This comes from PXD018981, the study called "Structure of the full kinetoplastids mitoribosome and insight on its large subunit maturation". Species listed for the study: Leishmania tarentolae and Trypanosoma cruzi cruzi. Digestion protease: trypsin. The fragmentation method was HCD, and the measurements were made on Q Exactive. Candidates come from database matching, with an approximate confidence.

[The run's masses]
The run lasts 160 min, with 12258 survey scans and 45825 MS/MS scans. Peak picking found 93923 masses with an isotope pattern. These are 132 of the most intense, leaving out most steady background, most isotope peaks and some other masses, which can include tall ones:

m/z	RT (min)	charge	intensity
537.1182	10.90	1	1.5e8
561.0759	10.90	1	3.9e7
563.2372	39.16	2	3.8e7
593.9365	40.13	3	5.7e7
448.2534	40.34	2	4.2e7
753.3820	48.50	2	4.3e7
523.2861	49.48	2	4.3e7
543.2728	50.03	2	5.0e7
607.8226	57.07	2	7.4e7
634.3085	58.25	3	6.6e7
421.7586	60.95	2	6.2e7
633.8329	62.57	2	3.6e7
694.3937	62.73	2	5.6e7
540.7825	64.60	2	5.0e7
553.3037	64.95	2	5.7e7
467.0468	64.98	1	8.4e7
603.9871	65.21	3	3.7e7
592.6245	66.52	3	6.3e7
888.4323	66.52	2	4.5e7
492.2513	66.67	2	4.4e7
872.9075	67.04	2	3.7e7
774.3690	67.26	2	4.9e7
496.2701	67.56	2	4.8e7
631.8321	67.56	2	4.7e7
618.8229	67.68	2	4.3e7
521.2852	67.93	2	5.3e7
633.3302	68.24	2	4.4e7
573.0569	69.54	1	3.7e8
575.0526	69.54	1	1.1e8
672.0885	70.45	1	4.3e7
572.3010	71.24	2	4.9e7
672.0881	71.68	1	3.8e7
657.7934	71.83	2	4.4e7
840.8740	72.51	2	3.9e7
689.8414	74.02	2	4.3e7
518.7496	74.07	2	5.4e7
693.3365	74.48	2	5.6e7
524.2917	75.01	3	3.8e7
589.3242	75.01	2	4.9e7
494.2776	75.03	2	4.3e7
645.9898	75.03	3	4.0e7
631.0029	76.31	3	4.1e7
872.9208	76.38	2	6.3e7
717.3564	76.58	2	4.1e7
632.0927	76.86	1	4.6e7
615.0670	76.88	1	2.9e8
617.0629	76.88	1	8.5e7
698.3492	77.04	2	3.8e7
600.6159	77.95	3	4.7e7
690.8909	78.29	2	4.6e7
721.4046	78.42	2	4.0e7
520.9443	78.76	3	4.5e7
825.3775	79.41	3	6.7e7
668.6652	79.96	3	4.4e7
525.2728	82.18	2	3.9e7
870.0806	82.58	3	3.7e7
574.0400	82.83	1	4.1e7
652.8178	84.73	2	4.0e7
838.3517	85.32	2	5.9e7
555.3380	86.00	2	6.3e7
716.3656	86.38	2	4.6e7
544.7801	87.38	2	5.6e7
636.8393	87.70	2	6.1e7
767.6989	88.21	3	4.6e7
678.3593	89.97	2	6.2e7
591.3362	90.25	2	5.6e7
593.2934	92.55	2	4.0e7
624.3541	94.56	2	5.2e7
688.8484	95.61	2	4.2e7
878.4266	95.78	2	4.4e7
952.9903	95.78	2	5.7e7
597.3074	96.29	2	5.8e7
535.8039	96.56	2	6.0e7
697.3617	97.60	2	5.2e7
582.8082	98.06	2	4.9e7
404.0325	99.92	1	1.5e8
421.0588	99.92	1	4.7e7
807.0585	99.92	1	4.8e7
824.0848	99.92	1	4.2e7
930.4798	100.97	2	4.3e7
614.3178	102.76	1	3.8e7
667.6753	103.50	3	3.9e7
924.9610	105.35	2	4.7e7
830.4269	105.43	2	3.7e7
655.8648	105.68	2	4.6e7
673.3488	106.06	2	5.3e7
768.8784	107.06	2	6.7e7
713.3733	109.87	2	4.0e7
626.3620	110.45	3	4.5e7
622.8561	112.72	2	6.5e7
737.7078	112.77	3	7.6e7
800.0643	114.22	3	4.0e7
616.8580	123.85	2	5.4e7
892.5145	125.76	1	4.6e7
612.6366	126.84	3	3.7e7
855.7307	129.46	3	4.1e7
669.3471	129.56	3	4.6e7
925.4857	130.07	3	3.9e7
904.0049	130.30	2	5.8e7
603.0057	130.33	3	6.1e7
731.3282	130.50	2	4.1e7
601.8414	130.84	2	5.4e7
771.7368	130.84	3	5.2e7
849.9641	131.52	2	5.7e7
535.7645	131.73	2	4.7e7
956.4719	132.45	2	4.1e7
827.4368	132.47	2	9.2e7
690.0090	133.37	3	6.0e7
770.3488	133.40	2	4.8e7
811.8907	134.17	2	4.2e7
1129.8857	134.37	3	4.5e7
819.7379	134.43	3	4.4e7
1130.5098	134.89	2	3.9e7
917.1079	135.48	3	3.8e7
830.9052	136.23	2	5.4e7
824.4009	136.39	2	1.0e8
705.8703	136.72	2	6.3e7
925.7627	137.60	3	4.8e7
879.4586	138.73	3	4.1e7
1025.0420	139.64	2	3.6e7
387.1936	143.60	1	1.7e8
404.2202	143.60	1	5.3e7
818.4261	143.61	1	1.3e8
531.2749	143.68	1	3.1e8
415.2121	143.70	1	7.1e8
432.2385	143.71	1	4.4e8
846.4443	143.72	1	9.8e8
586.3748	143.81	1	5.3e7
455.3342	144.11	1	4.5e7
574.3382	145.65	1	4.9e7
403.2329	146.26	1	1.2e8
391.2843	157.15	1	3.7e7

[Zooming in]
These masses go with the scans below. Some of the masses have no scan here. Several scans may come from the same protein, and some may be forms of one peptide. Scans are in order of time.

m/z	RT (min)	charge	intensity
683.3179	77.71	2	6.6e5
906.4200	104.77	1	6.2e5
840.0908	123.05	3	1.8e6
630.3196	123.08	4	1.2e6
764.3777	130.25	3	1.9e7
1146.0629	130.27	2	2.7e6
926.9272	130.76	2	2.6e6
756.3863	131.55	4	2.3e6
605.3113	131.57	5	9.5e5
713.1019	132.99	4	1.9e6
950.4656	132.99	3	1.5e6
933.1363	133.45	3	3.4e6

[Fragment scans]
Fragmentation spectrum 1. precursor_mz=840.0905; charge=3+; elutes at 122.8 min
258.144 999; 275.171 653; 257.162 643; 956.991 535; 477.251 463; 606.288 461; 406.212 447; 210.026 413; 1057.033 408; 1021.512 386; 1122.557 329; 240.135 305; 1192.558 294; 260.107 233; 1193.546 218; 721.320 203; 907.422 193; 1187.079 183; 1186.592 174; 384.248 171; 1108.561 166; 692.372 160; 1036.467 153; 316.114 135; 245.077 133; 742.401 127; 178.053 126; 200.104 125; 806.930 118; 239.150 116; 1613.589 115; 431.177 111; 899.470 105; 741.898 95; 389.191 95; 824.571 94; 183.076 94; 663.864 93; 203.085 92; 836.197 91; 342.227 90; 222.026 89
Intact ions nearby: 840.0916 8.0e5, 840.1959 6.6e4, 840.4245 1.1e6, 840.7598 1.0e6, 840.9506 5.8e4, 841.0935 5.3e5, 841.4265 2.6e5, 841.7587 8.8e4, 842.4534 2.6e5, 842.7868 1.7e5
First choice: ARRPPMGAGFATLGVESVDEAMQK (prob. 0.90)
Source protein: Uncharacterized protein (LtaPh_1912651, A0A640KEC3)
Fragment assignments:
203.09: int. AM
245.08: int. DE
257.16: y2-18
258.14: y2-17
260.11: int. MQ
275.17: y2
316.11: int. DEA
384.25: b3
389.19: y3-17
406.21: y3
431.18: int. ESVD
477.25: y4
606.29: y5
663.86: b13^2+
692.37: b14^2+
721.32: y6
741.90: b15^2+
742.40: b15^2+ 13C
899.47: b18^2+
907.42: y8
956.99: b19^2+
1021.51: b20^2+
1036.47: y9
1057.03: b21^2+
1122.56: b22^2+
1186.59: b23^2+
1192.56: y11

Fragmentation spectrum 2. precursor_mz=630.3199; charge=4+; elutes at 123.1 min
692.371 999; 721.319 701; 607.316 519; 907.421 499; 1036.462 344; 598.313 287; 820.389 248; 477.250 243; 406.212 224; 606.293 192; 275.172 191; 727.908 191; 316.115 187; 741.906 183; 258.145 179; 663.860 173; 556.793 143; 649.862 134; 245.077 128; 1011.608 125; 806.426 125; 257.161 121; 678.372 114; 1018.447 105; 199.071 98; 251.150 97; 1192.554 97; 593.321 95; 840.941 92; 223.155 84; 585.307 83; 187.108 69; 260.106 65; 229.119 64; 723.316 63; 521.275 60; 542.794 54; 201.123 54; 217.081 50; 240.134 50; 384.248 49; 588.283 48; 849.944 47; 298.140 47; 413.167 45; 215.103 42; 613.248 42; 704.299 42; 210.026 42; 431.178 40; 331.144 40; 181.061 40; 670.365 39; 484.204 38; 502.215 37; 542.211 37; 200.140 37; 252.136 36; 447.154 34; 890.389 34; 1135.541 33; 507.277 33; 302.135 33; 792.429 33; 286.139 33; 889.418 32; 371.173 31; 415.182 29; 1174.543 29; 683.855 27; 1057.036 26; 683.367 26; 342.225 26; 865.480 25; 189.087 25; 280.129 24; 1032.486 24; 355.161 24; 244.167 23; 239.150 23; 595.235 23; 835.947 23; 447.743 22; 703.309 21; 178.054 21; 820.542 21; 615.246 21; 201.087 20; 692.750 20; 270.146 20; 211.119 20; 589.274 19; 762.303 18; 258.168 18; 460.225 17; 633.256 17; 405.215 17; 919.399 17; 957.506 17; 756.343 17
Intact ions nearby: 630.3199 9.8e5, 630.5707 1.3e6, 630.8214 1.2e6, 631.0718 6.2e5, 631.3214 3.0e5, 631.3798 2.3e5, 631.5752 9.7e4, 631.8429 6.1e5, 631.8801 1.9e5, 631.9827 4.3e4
Same neutral mass as scan 1, at another charge and at about the same time. Recurring here: that scan's y2, y3, y4, y5, y6, y8, y9 and y11.
First choice: ARRPPMGAGFATLGVESVDEAMQK (prob. 0.99)
Source protein: Uncharacterized protein (LtaPh_1912651, A0A640KEC3)
Fragment assignments:
187.11: int. SV
189.09: int. ES-28
199.07: int. ES-18
201.09: int. EA
201.12: int. VE-28
211.12: b2-17
215.10: int. VD
217.08: int. ES
229.12: int. VE
245.08: int. DE
257.16: y2-18
258.15: y2-17
260.11: int. MQ
275.17: y2
286.14: int. GVE
302.14: int. SVD
316.12: int. DEA
331.14: int. AMQ
384.25: b3
405.22: b12^3+
406.21: y3
415.18: int. VDEA
431.18: int. ESVD
447.15: int. DEAM
447.74: b9^2+
460.23: y4-17
477.25: y4
521.28: b10^2+
556.79: b11^2+
588.28: y5-18
598.31: b12-18^2+
606.29: y5
607.32: b12^2+
663.86: b13^2+
683.37: b14-18^2+
683.86: b14-17^2+
692.37: b14^2+
703.31: y6-18
704.30: y6-17
721.32: y6
741.91: b15^2+
806.43: b16^2+
820.39: y7
840.94: b17-18^2+
849.94: b17^2+
889.42: y8-18
890.39: y8-17
907.42: y8
1018.45: y9-18
1036.46: y9
1057.04: b21^2+
1135.54: y10
1174.54: y11-18
1192.55: y11

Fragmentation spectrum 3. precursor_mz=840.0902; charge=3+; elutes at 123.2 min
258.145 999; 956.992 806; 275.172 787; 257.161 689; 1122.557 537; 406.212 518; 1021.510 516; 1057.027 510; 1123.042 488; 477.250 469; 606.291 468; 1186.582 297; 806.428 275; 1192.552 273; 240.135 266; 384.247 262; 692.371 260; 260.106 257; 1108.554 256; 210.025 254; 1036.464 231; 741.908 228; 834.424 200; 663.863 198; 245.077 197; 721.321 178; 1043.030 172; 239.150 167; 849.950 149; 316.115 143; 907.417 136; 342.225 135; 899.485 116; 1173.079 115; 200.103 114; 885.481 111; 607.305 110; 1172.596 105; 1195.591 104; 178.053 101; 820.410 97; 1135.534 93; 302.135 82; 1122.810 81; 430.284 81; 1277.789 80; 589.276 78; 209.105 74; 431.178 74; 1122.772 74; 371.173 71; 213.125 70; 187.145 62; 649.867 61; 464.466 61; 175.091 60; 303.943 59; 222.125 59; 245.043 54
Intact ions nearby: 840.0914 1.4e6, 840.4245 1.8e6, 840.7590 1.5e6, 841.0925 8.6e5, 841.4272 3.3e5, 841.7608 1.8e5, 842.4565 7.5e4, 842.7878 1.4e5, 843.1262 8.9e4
The same precursor as scan 1 and at about the same time. The peaks in common include scan 1's y2, y3, y4, y5, y6, y8, y9 and y11.
First choice: ARRPPMGAGFATLGVESVDEAMQK (prob. 0.99)
Source protein: Uncharacterized protein (LtaPh_1912651, A0A640KEC3)
Fragment assignments:
245.08: int. DE
257.16: y2-18
258.15: y2-17
260.11: int. MQ
275.17: y2
302.14: int. SVD
316.12: int. DEA
384.25: b3
406.21: y3
431.18: int. ESVD
477.25: y4
606.29: y5
663.86: b13^2+
692.37: b14^2+
721.32: y6
741.91: b15^2+
806.43: b16^2+
834.42: precursor-17^3+
849.95: b17^2+
899.49: b18^2+
907.42: y8
956.99: b19^2+
1021.51: b20^2+
1036.46: y9
1057.03: b21^2+
1122.56: b22^2+
1135.53: y10
1186.58: b23^2+
1192.55: y11

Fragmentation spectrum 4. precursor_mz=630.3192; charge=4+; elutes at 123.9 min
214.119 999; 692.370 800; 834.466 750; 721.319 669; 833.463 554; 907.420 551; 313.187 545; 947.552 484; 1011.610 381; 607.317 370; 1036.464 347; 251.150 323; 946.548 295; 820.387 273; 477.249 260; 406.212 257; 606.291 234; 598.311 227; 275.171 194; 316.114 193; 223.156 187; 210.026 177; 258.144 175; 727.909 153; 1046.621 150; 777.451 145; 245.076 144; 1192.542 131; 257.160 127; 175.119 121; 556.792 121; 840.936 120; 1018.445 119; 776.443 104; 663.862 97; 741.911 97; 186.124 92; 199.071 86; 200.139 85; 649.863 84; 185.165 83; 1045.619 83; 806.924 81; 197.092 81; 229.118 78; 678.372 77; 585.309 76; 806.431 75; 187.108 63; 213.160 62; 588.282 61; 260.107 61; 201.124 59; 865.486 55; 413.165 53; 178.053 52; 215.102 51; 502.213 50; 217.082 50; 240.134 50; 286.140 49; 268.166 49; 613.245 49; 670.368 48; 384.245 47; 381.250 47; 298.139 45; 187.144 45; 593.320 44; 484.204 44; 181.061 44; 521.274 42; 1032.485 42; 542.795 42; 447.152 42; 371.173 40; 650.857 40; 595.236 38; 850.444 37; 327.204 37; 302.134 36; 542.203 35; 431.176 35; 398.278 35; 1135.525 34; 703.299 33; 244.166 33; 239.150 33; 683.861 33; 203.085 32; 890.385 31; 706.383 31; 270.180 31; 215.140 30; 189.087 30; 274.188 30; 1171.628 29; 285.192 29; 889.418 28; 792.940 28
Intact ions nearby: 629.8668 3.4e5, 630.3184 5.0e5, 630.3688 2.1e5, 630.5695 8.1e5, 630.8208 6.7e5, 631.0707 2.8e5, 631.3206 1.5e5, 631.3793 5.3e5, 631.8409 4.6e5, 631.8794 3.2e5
Same neutral mass as scan 3, in a different charge state. The peaks in common include that scan's y3, y4, y5, y6, y8, y9, y10 and y11.
First choice: ARRPPMGAGFATLGVESVDEAMQK (prob. 0.99)
Source protein: Uncharacterized protein (LtaPh_1912651, A0A640KEC3)
Fragment assignments:
257.16: y2-18
258.14: y2-17
260.11: int. MGA
270.18: int. LGV
275.17: y2
286.14: int. GVE
302.13: int. SVD
316.11: int. DEA
384.25: b3
406.21: y3
431.18: int. ESVD
447.15: int. DEAM
477.25: y4
521.27: b10^2+
556.79: b11^2+
588.28: y5-18
598.31: b12-18^2+
606.29: y5
607.32: b12^2+
663.86: b13^2+
683.86: b14-17^2+
692.37: b14^2+
703.30: y6-18
721.32: y6
741.91: b15^2+
806.43: b16^2+
820.39: y7
840.94: b17-18^2+
889.42: y8-18
890.39: y8-17
907.42: y8
1018.45: y9-18
1036.46: y9
1135.53: y10
1192.54: y11
Probable co-eluting peptide: VNVLGFGNALVR/2 at m/z 629.87, with y1 175.12, b2 214.12, y2 274.19, b3 313.19, y7 776.44, y8 833.46, y9 946.55, y10 1045.62

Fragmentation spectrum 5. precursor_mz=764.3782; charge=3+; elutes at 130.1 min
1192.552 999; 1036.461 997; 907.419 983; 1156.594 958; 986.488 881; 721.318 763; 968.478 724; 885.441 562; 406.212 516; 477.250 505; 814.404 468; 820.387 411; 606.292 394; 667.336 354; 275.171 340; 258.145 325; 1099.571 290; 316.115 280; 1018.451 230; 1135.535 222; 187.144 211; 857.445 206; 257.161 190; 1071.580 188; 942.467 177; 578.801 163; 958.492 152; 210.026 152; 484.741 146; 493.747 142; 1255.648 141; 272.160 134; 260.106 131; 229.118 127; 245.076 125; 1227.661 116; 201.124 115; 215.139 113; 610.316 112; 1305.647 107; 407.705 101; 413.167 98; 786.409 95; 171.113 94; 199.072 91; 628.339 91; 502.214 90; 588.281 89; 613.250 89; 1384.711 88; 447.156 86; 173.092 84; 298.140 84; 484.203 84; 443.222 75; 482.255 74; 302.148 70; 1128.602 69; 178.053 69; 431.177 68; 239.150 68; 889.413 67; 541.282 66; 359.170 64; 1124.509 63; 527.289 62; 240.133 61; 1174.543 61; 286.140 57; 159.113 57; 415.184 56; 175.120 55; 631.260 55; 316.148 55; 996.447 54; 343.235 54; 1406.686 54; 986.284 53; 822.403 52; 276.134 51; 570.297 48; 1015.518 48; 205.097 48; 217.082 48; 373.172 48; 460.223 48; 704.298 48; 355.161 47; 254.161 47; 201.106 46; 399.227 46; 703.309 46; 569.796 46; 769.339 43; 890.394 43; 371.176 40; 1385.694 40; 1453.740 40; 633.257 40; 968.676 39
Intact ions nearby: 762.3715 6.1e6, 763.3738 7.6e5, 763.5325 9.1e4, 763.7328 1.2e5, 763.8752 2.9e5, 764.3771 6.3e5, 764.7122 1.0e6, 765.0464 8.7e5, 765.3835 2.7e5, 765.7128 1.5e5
Compared with scan 4, the neutral mass is about 227.13 Da lighter. Shared peaks include that scan's y4, y5, y6, y7, y8, y9, y10 and y11. Shifted by that mass, divided by the ion's charge: that scan's b10^2+ to 407.71 (b8^2+ here), b11^2+ to 443.22 (b9^2+ here), b12^2+ to 493.75 (b10^2+ here), b14^2+ to 578.80 (b12^2+ here), b15^2+ to 628.34 (b13^2+ here).
First choice: RPPMGAGFATLGVESVDEAMQK (prob. 0.99)
Source protein: Uncharacterized protein (LtaPh_1912651, A0A640KEC3)
Fragment assignments:
171.11: int. LG
173.09: int. AT
187.14: int. TL-28
199.07: int. ES-18
201.12: int. VE-28
205.10: int. GF
215.14: int. TL
217.08: int. ES
229.12: int. VE
245.08: int. DE
254.16: b2
257.16: y2-18
258.15: y2-17
260.11: int. MQ
272.16: int. TLG
275.17: y2
276.13: int. AGF
286.14: int. GVE
298.14: int. VES-18
316.12: int. DEA
316.15: int. VES
373.17: int. GVES
399.23: int. LGVE
406.21: y3
407.71: b8^2+
415.18: int. VDEA
431.18: int. ESVD
443.22: b9^2+
447.16: int. DEAM
460.22: y4-17
477.25: y4
482.26: b4
484.74: b10-18^2+
493.75: b10^2+
541.28: b11-18^2+
569.80: b12-18^2+
570.30: b12-18^2+ 13C
578.80: b12^2+
588.28: y5-18
606.29: y5
610.32: b6
628.34: b13^2+
667.34: b7
703.31: y6-18
704.30: y6-17
721.32: y6
786.41: a8
814.40: b8
820.39: y7
857.45: a9
885.44: b9
889.41: y8-18
890.39: y8-17
907.42: y8
958.49: a10
968.48: b10-18
986.49: b10
1018.45: y9-18
1036.46: y9
1071.58: a11
1099.57: b11
1128.60: a12
1135.54: y10
1156.59: b12
1174.54: y11-18
1192.55: y11
1305.65: y12
1384.71: b14
1406.69: y13

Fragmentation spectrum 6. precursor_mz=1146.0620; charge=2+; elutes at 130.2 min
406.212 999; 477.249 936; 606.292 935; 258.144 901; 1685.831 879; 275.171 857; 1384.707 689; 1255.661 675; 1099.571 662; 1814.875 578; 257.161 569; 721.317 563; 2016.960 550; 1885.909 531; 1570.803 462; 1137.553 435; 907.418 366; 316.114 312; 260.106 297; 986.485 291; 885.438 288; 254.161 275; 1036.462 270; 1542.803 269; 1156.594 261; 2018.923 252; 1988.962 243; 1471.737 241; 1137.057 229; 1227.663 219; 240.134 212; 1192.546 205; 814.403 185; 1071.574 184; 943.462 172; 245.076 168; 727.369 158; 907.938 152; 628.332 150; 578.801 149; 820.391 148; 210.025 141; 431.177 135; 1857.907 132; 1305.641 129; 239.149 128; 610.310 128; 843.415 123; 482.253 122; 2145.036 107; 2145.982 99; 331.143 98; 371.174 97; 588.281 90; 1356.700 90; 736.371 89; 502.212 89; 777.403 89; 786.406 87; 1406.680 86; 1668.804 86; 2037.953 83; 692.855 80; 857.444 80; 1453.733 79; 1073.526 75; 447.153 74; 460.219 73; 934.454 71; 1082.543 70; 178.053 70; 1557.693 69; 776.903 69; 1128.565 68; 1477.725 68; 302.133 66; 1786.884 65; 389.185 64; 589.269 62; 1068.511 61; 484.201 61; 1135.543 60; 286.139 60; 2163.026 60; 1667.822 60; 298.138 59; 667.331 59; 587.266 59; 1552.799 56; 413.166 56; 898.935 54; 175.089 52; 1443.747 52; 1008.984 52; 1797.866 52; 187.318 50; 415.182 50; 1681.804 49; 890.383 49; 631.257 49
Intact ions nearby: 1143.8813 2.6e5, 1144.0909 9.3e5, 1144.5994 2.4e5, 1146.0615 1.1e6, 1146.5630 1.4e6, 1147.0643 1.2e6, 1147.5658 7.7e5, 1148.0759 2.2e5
Same neutral mass as scan 5, at another charge and at about the same time. The peaks in common include scan 5's y5, y6, y7, y8, y9, y11, y12 and y13.
First choice: RPPMGAGFATLGVESVDEAMQK (prob. 0.99)
Source protein: Uncharacterized protein (LtaPh_1912651, A0A640KEC3)
Fragment assignments:
245.08: int. DE
254.16: b2
257.16: y2-18
258.14: y2-17
260.11: int. MQ
275.17: y2
286.14: int. GVE
302.13: int. SVD
316.11: int. DEA
331.14: int. AMQ
389.19: y3-17
406.21: y3
415.18: int. VDEA
431.18: int. ESVD
447.15: int. DEAM
460.22: y4-17
477.25: y4
482.25: b4
578.80: b12^2+
588.28: y5-18
589.27: y5-17
606.29: y5
610.31: b6
628.33: b13^2+
667.33: b7
692.86: b14^2+
721.32: y6
727.37: b15-18^2+
736.37: b15^2+
776.90: b16-18^2+
777.40: b16-18^2+ 13C
786.41: a8
814.40: b8
820.39: y7
843.42: b17^2+
857.44: a9
885.44: b9
890.38: y8-17
898.94: b18-18^2+
907.42: y8
907.94: b18^2+
934.45: b19-18^2+
943.46: b19^2+
986.49: b10
1008.98: b20^2+
1036.46: y9
1071.57: a11
1082.54: b11-17
1099.57: b11
1137.06: precursor-18^2+
1137.55: precursor-17^2+
1156.59: b12
1192.55: y11
1227.66: a13
1255.66: b13
1305.64: y12
1356.70: a14
1384.71: b14
1406.68: y13
1443.75: a15
1453.73: b15-18
1471.74: b15
1477.73: y14
1542.80: a16
1552.80: b16-18
1570.80: b16
1667.82: b17-18
1668.80: b17-17
1681.80: y16
1685.83: b17
1786.88: a18
1814.88: b18
1857.91: a19
1885.91: b19
1988.96: a20
2016.96: b20
2037.95: y20

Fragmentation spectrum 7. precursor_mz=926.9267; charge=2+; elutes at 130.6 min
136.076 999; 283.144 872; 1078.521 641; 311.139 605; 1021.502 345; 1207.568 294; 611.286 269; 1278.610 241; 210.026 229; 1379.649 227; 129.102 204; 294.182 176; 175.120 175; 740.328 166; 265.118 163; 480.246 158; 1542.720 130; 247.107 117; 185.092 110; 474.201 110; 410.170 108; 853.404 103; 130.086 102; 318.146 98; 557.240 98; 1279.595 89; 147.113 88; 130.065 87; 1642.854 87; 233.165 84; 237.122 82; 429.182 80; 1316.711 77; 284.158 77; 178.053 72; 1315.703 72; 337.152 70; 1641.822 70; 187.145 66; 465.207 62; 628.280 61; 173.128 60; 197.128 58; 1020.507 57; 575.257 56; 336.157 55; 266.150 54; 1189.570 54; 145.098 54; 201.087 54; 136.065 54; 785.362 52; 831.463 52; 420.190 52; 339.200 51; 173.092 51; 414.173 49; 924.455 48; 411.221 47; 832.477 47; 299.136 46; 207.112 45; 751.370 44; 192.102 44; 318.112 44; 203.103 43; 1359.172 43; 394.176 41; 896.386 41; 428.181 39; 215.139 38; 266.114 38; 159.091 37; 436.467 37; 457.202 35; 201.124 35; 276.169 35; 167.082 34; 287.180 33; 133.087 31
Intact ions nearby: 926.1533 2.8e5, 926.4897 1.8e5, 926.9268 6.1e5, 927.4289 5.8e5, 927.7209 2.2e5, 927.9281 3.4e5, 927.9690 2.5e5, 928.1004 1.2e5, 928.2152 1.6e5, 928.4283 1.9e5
First choice: FYYTAEGPALEMGEFK (prob. 0.99)
Source protein: Uncharacterized protein (LtaPh_1912651, A0A640KEC3)
Fragment assignments:
129.10: y1-18
130.09: y1-17
136.08: Imm-Y
145.10: int. TA-28
147.11: y1
173.09: int. TA
201.09: int. AE
237.12: int. YT-28
247.11: int. YT-18
265.12: int. YT
276.17: y2-18
283.14: a2
294.18: y2
311.14: b2
318.11: int. EMG
318.15: int. YTA-18
336.16: int. YTA
339.20: int. GPAL
410.17: int. YYT-18
411.22: int. PALE
428.18: int. YYT
474.20: b3
480.25: y4
557.24: b4-18
575.26: b4
611.29: y5
628.28: b5-18
740.33: y6
853.40: y7
924.46: y8
1021.50: y9
1078.52: y10
1189.57: y11-18
1207.57: y11
1278.61: y12
1379.65: y13
1542.72: y14

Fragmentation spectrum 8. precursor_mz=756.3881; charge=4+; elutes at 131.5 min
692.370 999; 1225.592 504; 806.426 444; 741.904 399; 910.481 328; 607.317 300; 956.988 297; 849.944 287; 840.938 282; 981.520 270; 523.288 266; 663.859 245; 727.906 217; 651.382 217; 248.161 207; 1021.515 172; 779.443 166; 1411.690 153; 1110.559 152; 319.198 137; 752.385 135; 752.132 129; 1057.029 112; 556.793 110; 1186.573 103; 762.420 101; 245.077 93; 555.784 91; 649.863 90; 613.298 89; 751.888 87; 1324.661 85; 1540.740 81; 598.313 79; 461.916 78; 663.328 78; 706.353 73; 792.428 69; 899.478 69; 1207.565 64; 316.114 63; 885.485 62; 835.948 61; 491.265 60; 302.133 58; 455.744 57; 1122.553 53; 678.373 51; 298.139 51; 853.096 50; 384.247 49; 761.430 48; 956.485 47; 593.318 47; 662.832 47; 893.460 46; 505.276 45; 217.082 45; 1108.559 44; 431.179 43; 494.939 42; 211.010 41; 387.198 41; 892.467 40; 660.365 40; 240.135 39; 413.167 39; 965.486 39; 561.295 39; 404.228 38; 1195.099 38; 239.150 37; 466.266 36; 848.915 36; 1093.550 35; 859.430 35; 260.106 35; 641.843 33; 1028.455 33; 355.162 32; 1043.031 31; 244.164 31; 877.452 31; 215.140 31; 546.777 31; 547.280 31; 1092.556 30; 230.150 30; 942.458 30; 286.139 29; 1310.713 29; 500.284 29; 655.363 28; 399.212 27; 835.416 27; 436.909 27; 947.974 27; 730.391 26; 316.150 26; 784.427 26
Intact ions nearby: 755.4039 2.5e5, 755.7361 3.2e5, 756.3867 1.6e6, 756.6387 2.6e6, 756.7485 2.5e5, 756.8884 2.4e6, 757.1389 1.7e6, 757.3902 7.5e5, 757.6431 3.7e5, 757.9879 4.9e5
Compared with scan 2, this peptide measures about 504.27 Da heavier. Recurring here: scan 2's b11^2+, b12^2+, b13^2+, b14^2+, b15^2+, b16^2+, b17^2+ and b21^2+. Shifted by that mass: that scan's y2 to 779.44 (y7 here), y3 to 910.48 (y8 here), y4 to 981.52 (y9 here), y5 to 1110.56 (y10 here), y6 to 1225.59 (y11 here).
First choice: ARRPPMGAGFATLGVESVDEAMQKGFATK (prob. 0.99)
Source protein: Uncharacterized protein (LtaPh_1912651, A0A640KEC3)
Fragment assignments:
215.14: int. TL
217.08: int. ES
230.15: y2-18
245.08: int. DE
248.16: y2
260.11: int. MQ
286.14: int. GVE
298.14: int. VES-18
302.13: int. SVD
316.11: int. DEA
316.15: int. VES
319.20: y3
384.25: b3
404.23: int. KGFA
431.18: int. ESVD
455.74: y8^2+
461.92: b14^3+
466.27: y4
491.27: y9^2+
494.94: b15^3+
505.28: y5-18
523.29: y5
546.78: y10-18^2+
547.28: y10-18^2+ 13C
555.78: y10^2+
556.79: b11^2+
598.31: b12-18^2+
607.32: b12^2+
613.30: y11^2+
651.38: y6
662.83: y12^2+
663.86: b13^2+
692.37: b14^2+
706.35: y13^2+
741.90: b15^2+
751.89: precursor-18^4+
752.13: precursor-17^4+
752.39: precursor-17^4+ 13C
761.43: y7-18
762.42: y7-17
779.44: y7
806.43: b16^2+
840.94: b17-18^2+
848.92: y16^2+
849.94: b17^2+
853.10: b25^3+
877.45: b9-17
892.47: y8-18
893.46: y8-17
899.48: b18^2+
910.48: y8
956.99: b19^2+
981.52: y9
1021.52: b20^2+
1057.03: b21^2+
1092.56: y10-18
1093.55: y21^2+
1110.56: y10
1122.55: b22^2+
1186.57: b23^2+
1225.59: y11
1324.66: y12
1411.69: y13
1540.74: y14

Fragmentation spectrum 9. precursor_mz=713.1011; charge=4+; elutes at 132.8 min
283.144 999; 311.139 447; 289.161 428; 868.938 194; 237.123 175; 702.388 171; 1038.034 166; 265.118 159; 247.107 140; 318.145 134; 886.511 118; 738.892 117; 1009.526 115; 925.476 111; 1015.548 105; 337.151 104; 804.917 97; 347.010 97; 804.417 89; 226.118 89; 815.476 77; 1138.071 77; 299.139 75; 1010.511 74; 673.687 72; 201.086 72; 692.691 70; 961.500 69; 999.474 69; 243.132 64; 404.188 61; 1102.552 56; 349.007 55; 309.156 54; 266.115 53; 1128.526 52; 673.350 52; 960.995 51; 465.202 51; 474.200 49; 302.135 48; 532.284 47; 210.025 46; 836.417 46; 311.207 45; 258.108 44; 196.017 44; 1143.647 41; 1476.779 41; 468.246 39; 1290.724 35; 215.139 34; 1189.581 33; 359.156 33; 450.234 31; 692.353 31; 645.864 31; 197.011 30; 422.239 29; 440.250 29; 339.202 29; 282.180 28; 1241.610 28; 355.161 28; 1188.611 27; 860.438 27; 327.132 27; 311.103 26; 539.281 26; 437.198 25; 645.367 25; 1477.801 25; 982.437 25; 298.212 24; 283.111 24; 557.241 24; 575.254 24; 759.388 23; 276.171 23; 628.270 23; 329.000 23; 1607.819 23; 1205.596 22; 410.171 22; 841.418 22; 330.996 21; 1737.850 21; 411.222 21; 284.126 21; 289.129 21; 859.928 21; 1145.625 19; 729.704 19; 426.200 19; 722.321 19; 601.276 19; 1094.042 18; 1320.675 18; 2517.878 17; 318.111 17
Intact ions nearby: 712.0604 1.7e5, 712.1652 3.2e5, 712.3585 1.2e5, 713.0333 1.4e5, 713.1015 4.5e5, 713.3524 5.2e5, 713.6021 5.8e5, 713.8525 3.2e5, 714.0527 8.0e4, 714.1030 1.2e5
Compared with scan 7, this peptide measures about 996.54 Da heavier. Recurring here: scan 7's b2, b3 and b4. Shifted by that mass: scan 7's y1 to 1143.65 (y10 here), y2 to 1290.72 (y11 here), y4 to 1476.78 (y13 here), y5 to 1607.82 (y14 here).
First choice: FYYTAEGPALEMGEFKEALGLKDNR (prob. 0.99)
Source protein: Uncharacterized protein (LtaPh_1912651, A0A640KEC3)
Fragment assignments:
201.09: int. AE
215.14: int. LE-28
226.12: int. GPA
237.12: int. YT-28
243.13: int. LE
247.11: int. YT-18
258.11: int. AEG
265.12: int. YT
266.12: int. EGP-18
276.17: int. FK
282.18: int. PAL
283.14: a2
284.13: int. EGP
289.16: y2
299.14: int. YY-28
302.14: int. TAE
311.14: b2
318.11: int. EMG
327.13: int. YY
339.20: int. GPAL
355.16: int. AEGP
359.16: int. TAEG
404.19: y3
411.22: int. PALE
474.20: b3
532.28: y4
557.24: b4-18
575.25: b4
628.27: b5-18
645.37: y5
645.86: y11^2+
673.35: y18^3+
673.69: y18^3+ 13C
692.35: y19^3+
692.69: y19^3+ 13C
702.39: y6
738.89: y13^2+
804.42: y14^2+
804.92: y14^2+ 13C
815.48: y7
859.93: y15-18^2+
860.44: y15-18^2+ 13C
868.94: y15^2+
886.51: y8
925.48: y16^2+
961.00: y17^2+
961.50: y17^2+ 13C
982.44: b17^2+
1009.53: y18^2+
1015.55: y9
1038.03: y19^2+
1094.04: y20-17^2+
1102.55: y20^2+
1138.07: y21^2+
1143.65: y10
1188.61: y22^2+
1290.72: y11
1476.78: y13
1607.82: y14
Probable co-eluting peptide: ALLEYANEFLDK/2 at m/z 713.37, with b3 298.21, y7 836.42, y8 999.47, y9 1128.53, y10 1241.61

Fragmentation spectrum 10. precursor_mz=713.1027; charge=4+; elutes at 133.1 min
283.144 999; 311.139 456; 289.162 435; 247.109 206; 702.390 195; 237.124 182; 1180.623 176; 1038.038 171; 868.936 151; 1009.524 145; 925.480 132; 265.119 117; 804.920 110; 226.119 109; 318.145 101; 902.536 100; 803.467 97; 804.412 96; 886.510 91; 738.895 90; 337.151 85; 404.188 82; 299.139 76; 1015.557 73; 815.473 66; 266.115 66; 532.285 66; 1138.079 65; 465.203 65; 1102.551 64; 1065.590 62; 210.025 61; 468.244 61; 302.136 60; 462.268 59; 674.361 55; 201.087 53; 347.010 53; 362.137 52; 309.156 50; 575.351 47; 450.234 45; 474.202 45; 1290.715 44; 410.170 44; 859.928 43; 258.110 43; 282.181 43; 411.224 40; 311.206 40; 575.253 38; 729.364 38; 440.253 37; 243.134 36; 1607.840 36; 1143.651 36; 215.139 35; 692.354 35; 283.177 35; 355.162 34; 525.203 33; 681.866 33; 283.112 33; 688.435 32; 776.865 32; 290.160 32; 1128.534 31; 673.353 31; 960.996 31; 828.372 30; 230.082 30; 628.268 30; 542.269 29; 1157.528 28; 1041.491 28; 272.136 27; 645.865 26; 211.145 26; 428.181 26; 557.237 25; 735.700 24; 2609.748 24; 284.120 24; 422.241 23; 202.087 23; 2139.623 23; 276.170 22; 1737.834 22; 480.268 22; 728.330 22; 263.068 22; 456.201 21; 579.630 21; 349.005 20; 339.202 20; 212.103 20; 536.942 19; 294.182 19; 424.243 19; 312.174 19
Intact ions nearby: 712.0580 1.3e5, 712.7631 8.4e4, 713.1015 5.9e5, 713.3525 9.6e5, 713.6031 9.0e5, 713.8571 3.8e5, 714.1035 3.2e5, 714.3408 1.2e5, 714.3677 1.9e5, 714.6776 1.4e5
The same precursor as scan 9 and at about the same time. Shared peaks include that scan's y16^2+, y17^2+, y18^2+, y18^3+, y19^2+, y19^3+, y20^2+ and y21^2+.
First choice: FYYTAEGPALEMGEFKEALGLKDNR (prob. 0.99)
Source protein: Uncharacterized protein (LtaPh_1912651, A0A640KEC3)
Fragment assignments:
201.09: int. AE
215.14: int. LE-28
226.12: int. GPA
237.12: int. YT-28
243.13: int. LE
247.11: int. YT-18
258.11: int. AEG
265.12: int. YT
272.14: y2-17
276.17: int. FK
282.18: int. PAL
283.14: a2
289.16: y2
302.14: int. TAE
311.14: b2
339.20: int. GPAL
355.16: int. AEGP
404.19: y3
410.17: int. YYT-18
411.22: int. PALE
428.18: int. YYT
474.20: b3
532.29: y4
557.24: b4-18
575.25: b4
579.63: y15^3+
645.87: y11^2+
673.35: y18^3+
692.35: y19^3+
702.39: y6
738.90: y13^2+
804.41: y14^2+
804.92: y14^2+ 13C
815.47: y7
859.93: y15-18^2+
868.94: y15^2+
886.51: y8
925.48: y16^2+
961.00: y17^2+
1009.52: y18^2+
1015.56: y9
1038.04: y19^2+
1102.55: y20^2+
1138.08: y21^2+
1143.65: y10
1290.72: y11
1607.84: y14

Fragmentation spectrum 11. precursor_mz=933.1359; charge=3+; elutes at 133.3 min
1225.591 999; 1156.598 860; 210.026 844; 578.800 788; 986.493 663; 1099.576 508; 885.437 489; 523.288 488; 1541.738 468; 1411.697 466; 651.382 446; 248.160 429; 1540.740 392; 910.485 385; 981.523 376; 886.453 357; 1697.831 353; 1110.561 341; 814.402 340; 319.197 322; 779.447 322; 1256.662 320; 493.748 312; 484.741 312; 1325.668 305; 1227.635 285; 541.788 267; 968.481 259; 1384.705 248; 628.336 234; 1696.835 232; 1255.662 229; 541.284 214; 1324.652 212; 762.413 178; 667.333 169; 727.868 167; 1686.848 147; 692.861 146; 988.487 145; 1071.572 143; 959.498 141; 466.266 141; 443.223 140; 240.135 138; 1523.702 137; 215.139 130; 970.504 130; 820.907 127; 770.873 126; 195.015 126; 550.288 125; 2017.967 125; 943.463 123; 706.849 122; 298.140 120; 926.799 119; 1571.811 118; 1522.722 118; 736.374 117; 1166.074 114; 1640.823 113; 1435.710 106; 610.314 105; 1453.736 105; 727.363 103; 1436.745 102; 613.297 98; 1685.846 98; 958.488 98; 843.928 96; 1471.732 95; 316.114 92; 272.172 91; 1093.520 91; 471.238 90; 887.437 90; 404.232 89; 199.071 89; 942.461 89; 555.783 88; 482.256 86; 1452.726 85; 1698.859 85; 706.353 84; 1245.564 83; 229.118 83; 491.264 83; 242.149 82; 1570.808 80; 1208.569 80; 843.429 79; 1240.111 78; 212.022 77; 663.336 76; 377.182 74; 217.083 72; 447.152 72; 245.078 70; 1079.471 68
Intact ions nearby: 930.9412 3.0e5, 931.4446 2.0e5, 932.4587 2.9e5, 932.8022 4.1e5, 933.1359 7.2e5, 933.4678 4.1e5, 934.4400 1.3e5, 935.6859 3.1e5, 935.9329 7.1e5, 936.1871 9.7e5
First choice: RPPMGAGFATLGVESVDEAMQKGFATK picked at isotope +2 (prob. 0.99)
Source protein: Uncharacterized protein (LtaPh_1912651, A0A640KEC3)
Fragment assignments:
199.07: int. ES-18
215.14: int. TL
217.08: int. ES
229.12: int. VE
245.08: int. DE
248.16: y2
316.11: int. DEA
319.20: y3
377.18: int. GFAT
404.23: int. KGFA
443.22: b9^2+
447.15: int. DEAM
466.27: y4
482.26: b4
484.74: b10-18^2+
491.26: y9^2+
493.75: b10^2+
523.29: y5
541.28: b11-18^2+
541.79: b11-18^2+ 13C
550.29: b11^2+
555.78: y10^2+
578.80: b12^2+
610.31: b6
613.30: y11^2+
628.34: b13^2+
651.38: y6
667.33: b7
692.86: b14^2+
706.35: y13^2+
706.85: y13^2+ 13C
727.36: b15-18^2+
727.87: b15-17^2+
736.37: b15^2+
762.41: y7-17
770.87: y14^2+
779.45: y7
814.40: b8
843.43: b17^2+
843.93: b17^2+ 13C
885.44: b9
910.49: y8
926.80: precursor-17^3+
943.46: b19^2+
968.48: b10-18
981.52: y9
986.49: b10
1093.52: y10-17
1099.58: b11
1110.56: y10
1156.60: b12
1208.57: y11-17
1225.59: y11
1255.66: b13
1256.66: b13 13C
1324.65: y12
1384.71: b14
1411.70: y13
1453.74: b15-18
1471.73: b15
1522.72: y14-18
1523.70: y14-17
1540.74: y14
1541.74: y14 13C
1570.81: b16
1571.81: b16 13C
1685.85: b17
1686.85: b17 13C
1696.84: y16
1697.83: y16 13C

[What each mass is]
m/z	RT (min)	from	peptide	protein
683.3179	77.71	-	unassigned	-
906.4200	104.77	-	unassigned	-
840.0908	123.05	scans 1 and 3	ARRPPMGAGFATLGVESVDEAMQK	Uncharacterized protein (A0A640KEC3)
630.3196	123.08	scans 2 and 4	ARRPPMGAGFATLGVESVDEAMQK	Uncharacterized protein (A0A640KEC3)
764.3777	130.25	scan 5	RPPMGAGFATLGVESVDEAMQK	Uncharacterized protein (A0A640KEC3)
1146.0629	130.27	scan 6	RPPMGAGFATLGVESVDEAMQK	Uncharacterized protein (A0A640KEC3)
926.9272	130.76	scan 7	FYYTAEGPALEMGEFK	Uncharacterized protein (A0A640KEC3)
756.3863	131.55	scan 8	ARRPPMGAGFATLGVESVDEAMQKGFATK	Uncharacterized protein (A0A640KEC3)
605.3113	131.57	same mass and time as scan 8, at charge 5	ARRPPMGAGFATLGVESVDEAMQKGFATK	Uncharacterized protein (A0A640KEC3)
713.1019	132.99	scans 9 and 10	FYYTAEGPALEMGEFKEALGLKDNR	Uncharacterized protein (A0A640KEC3)
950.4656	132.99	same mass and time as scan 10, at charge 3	FYYTAEGPALEMGEFKEALGLKDNR	Uncharacterized protein (A0A640KEC3)
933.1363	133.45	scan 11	RPPMGAGFATLGVESVDEAMQKGFATK picked at isotope +2	Uncharacterized protein (A0A640KEC3)

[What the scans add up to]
- Scans 1, 2, 3, 4, 5, 6, 7, 8, 9, 10 and 11: 6 peptides of Uncharacterized protein (LtaPh_1912651, A0A640KEC3). These scans cover residues 862-915 of its 915 residues.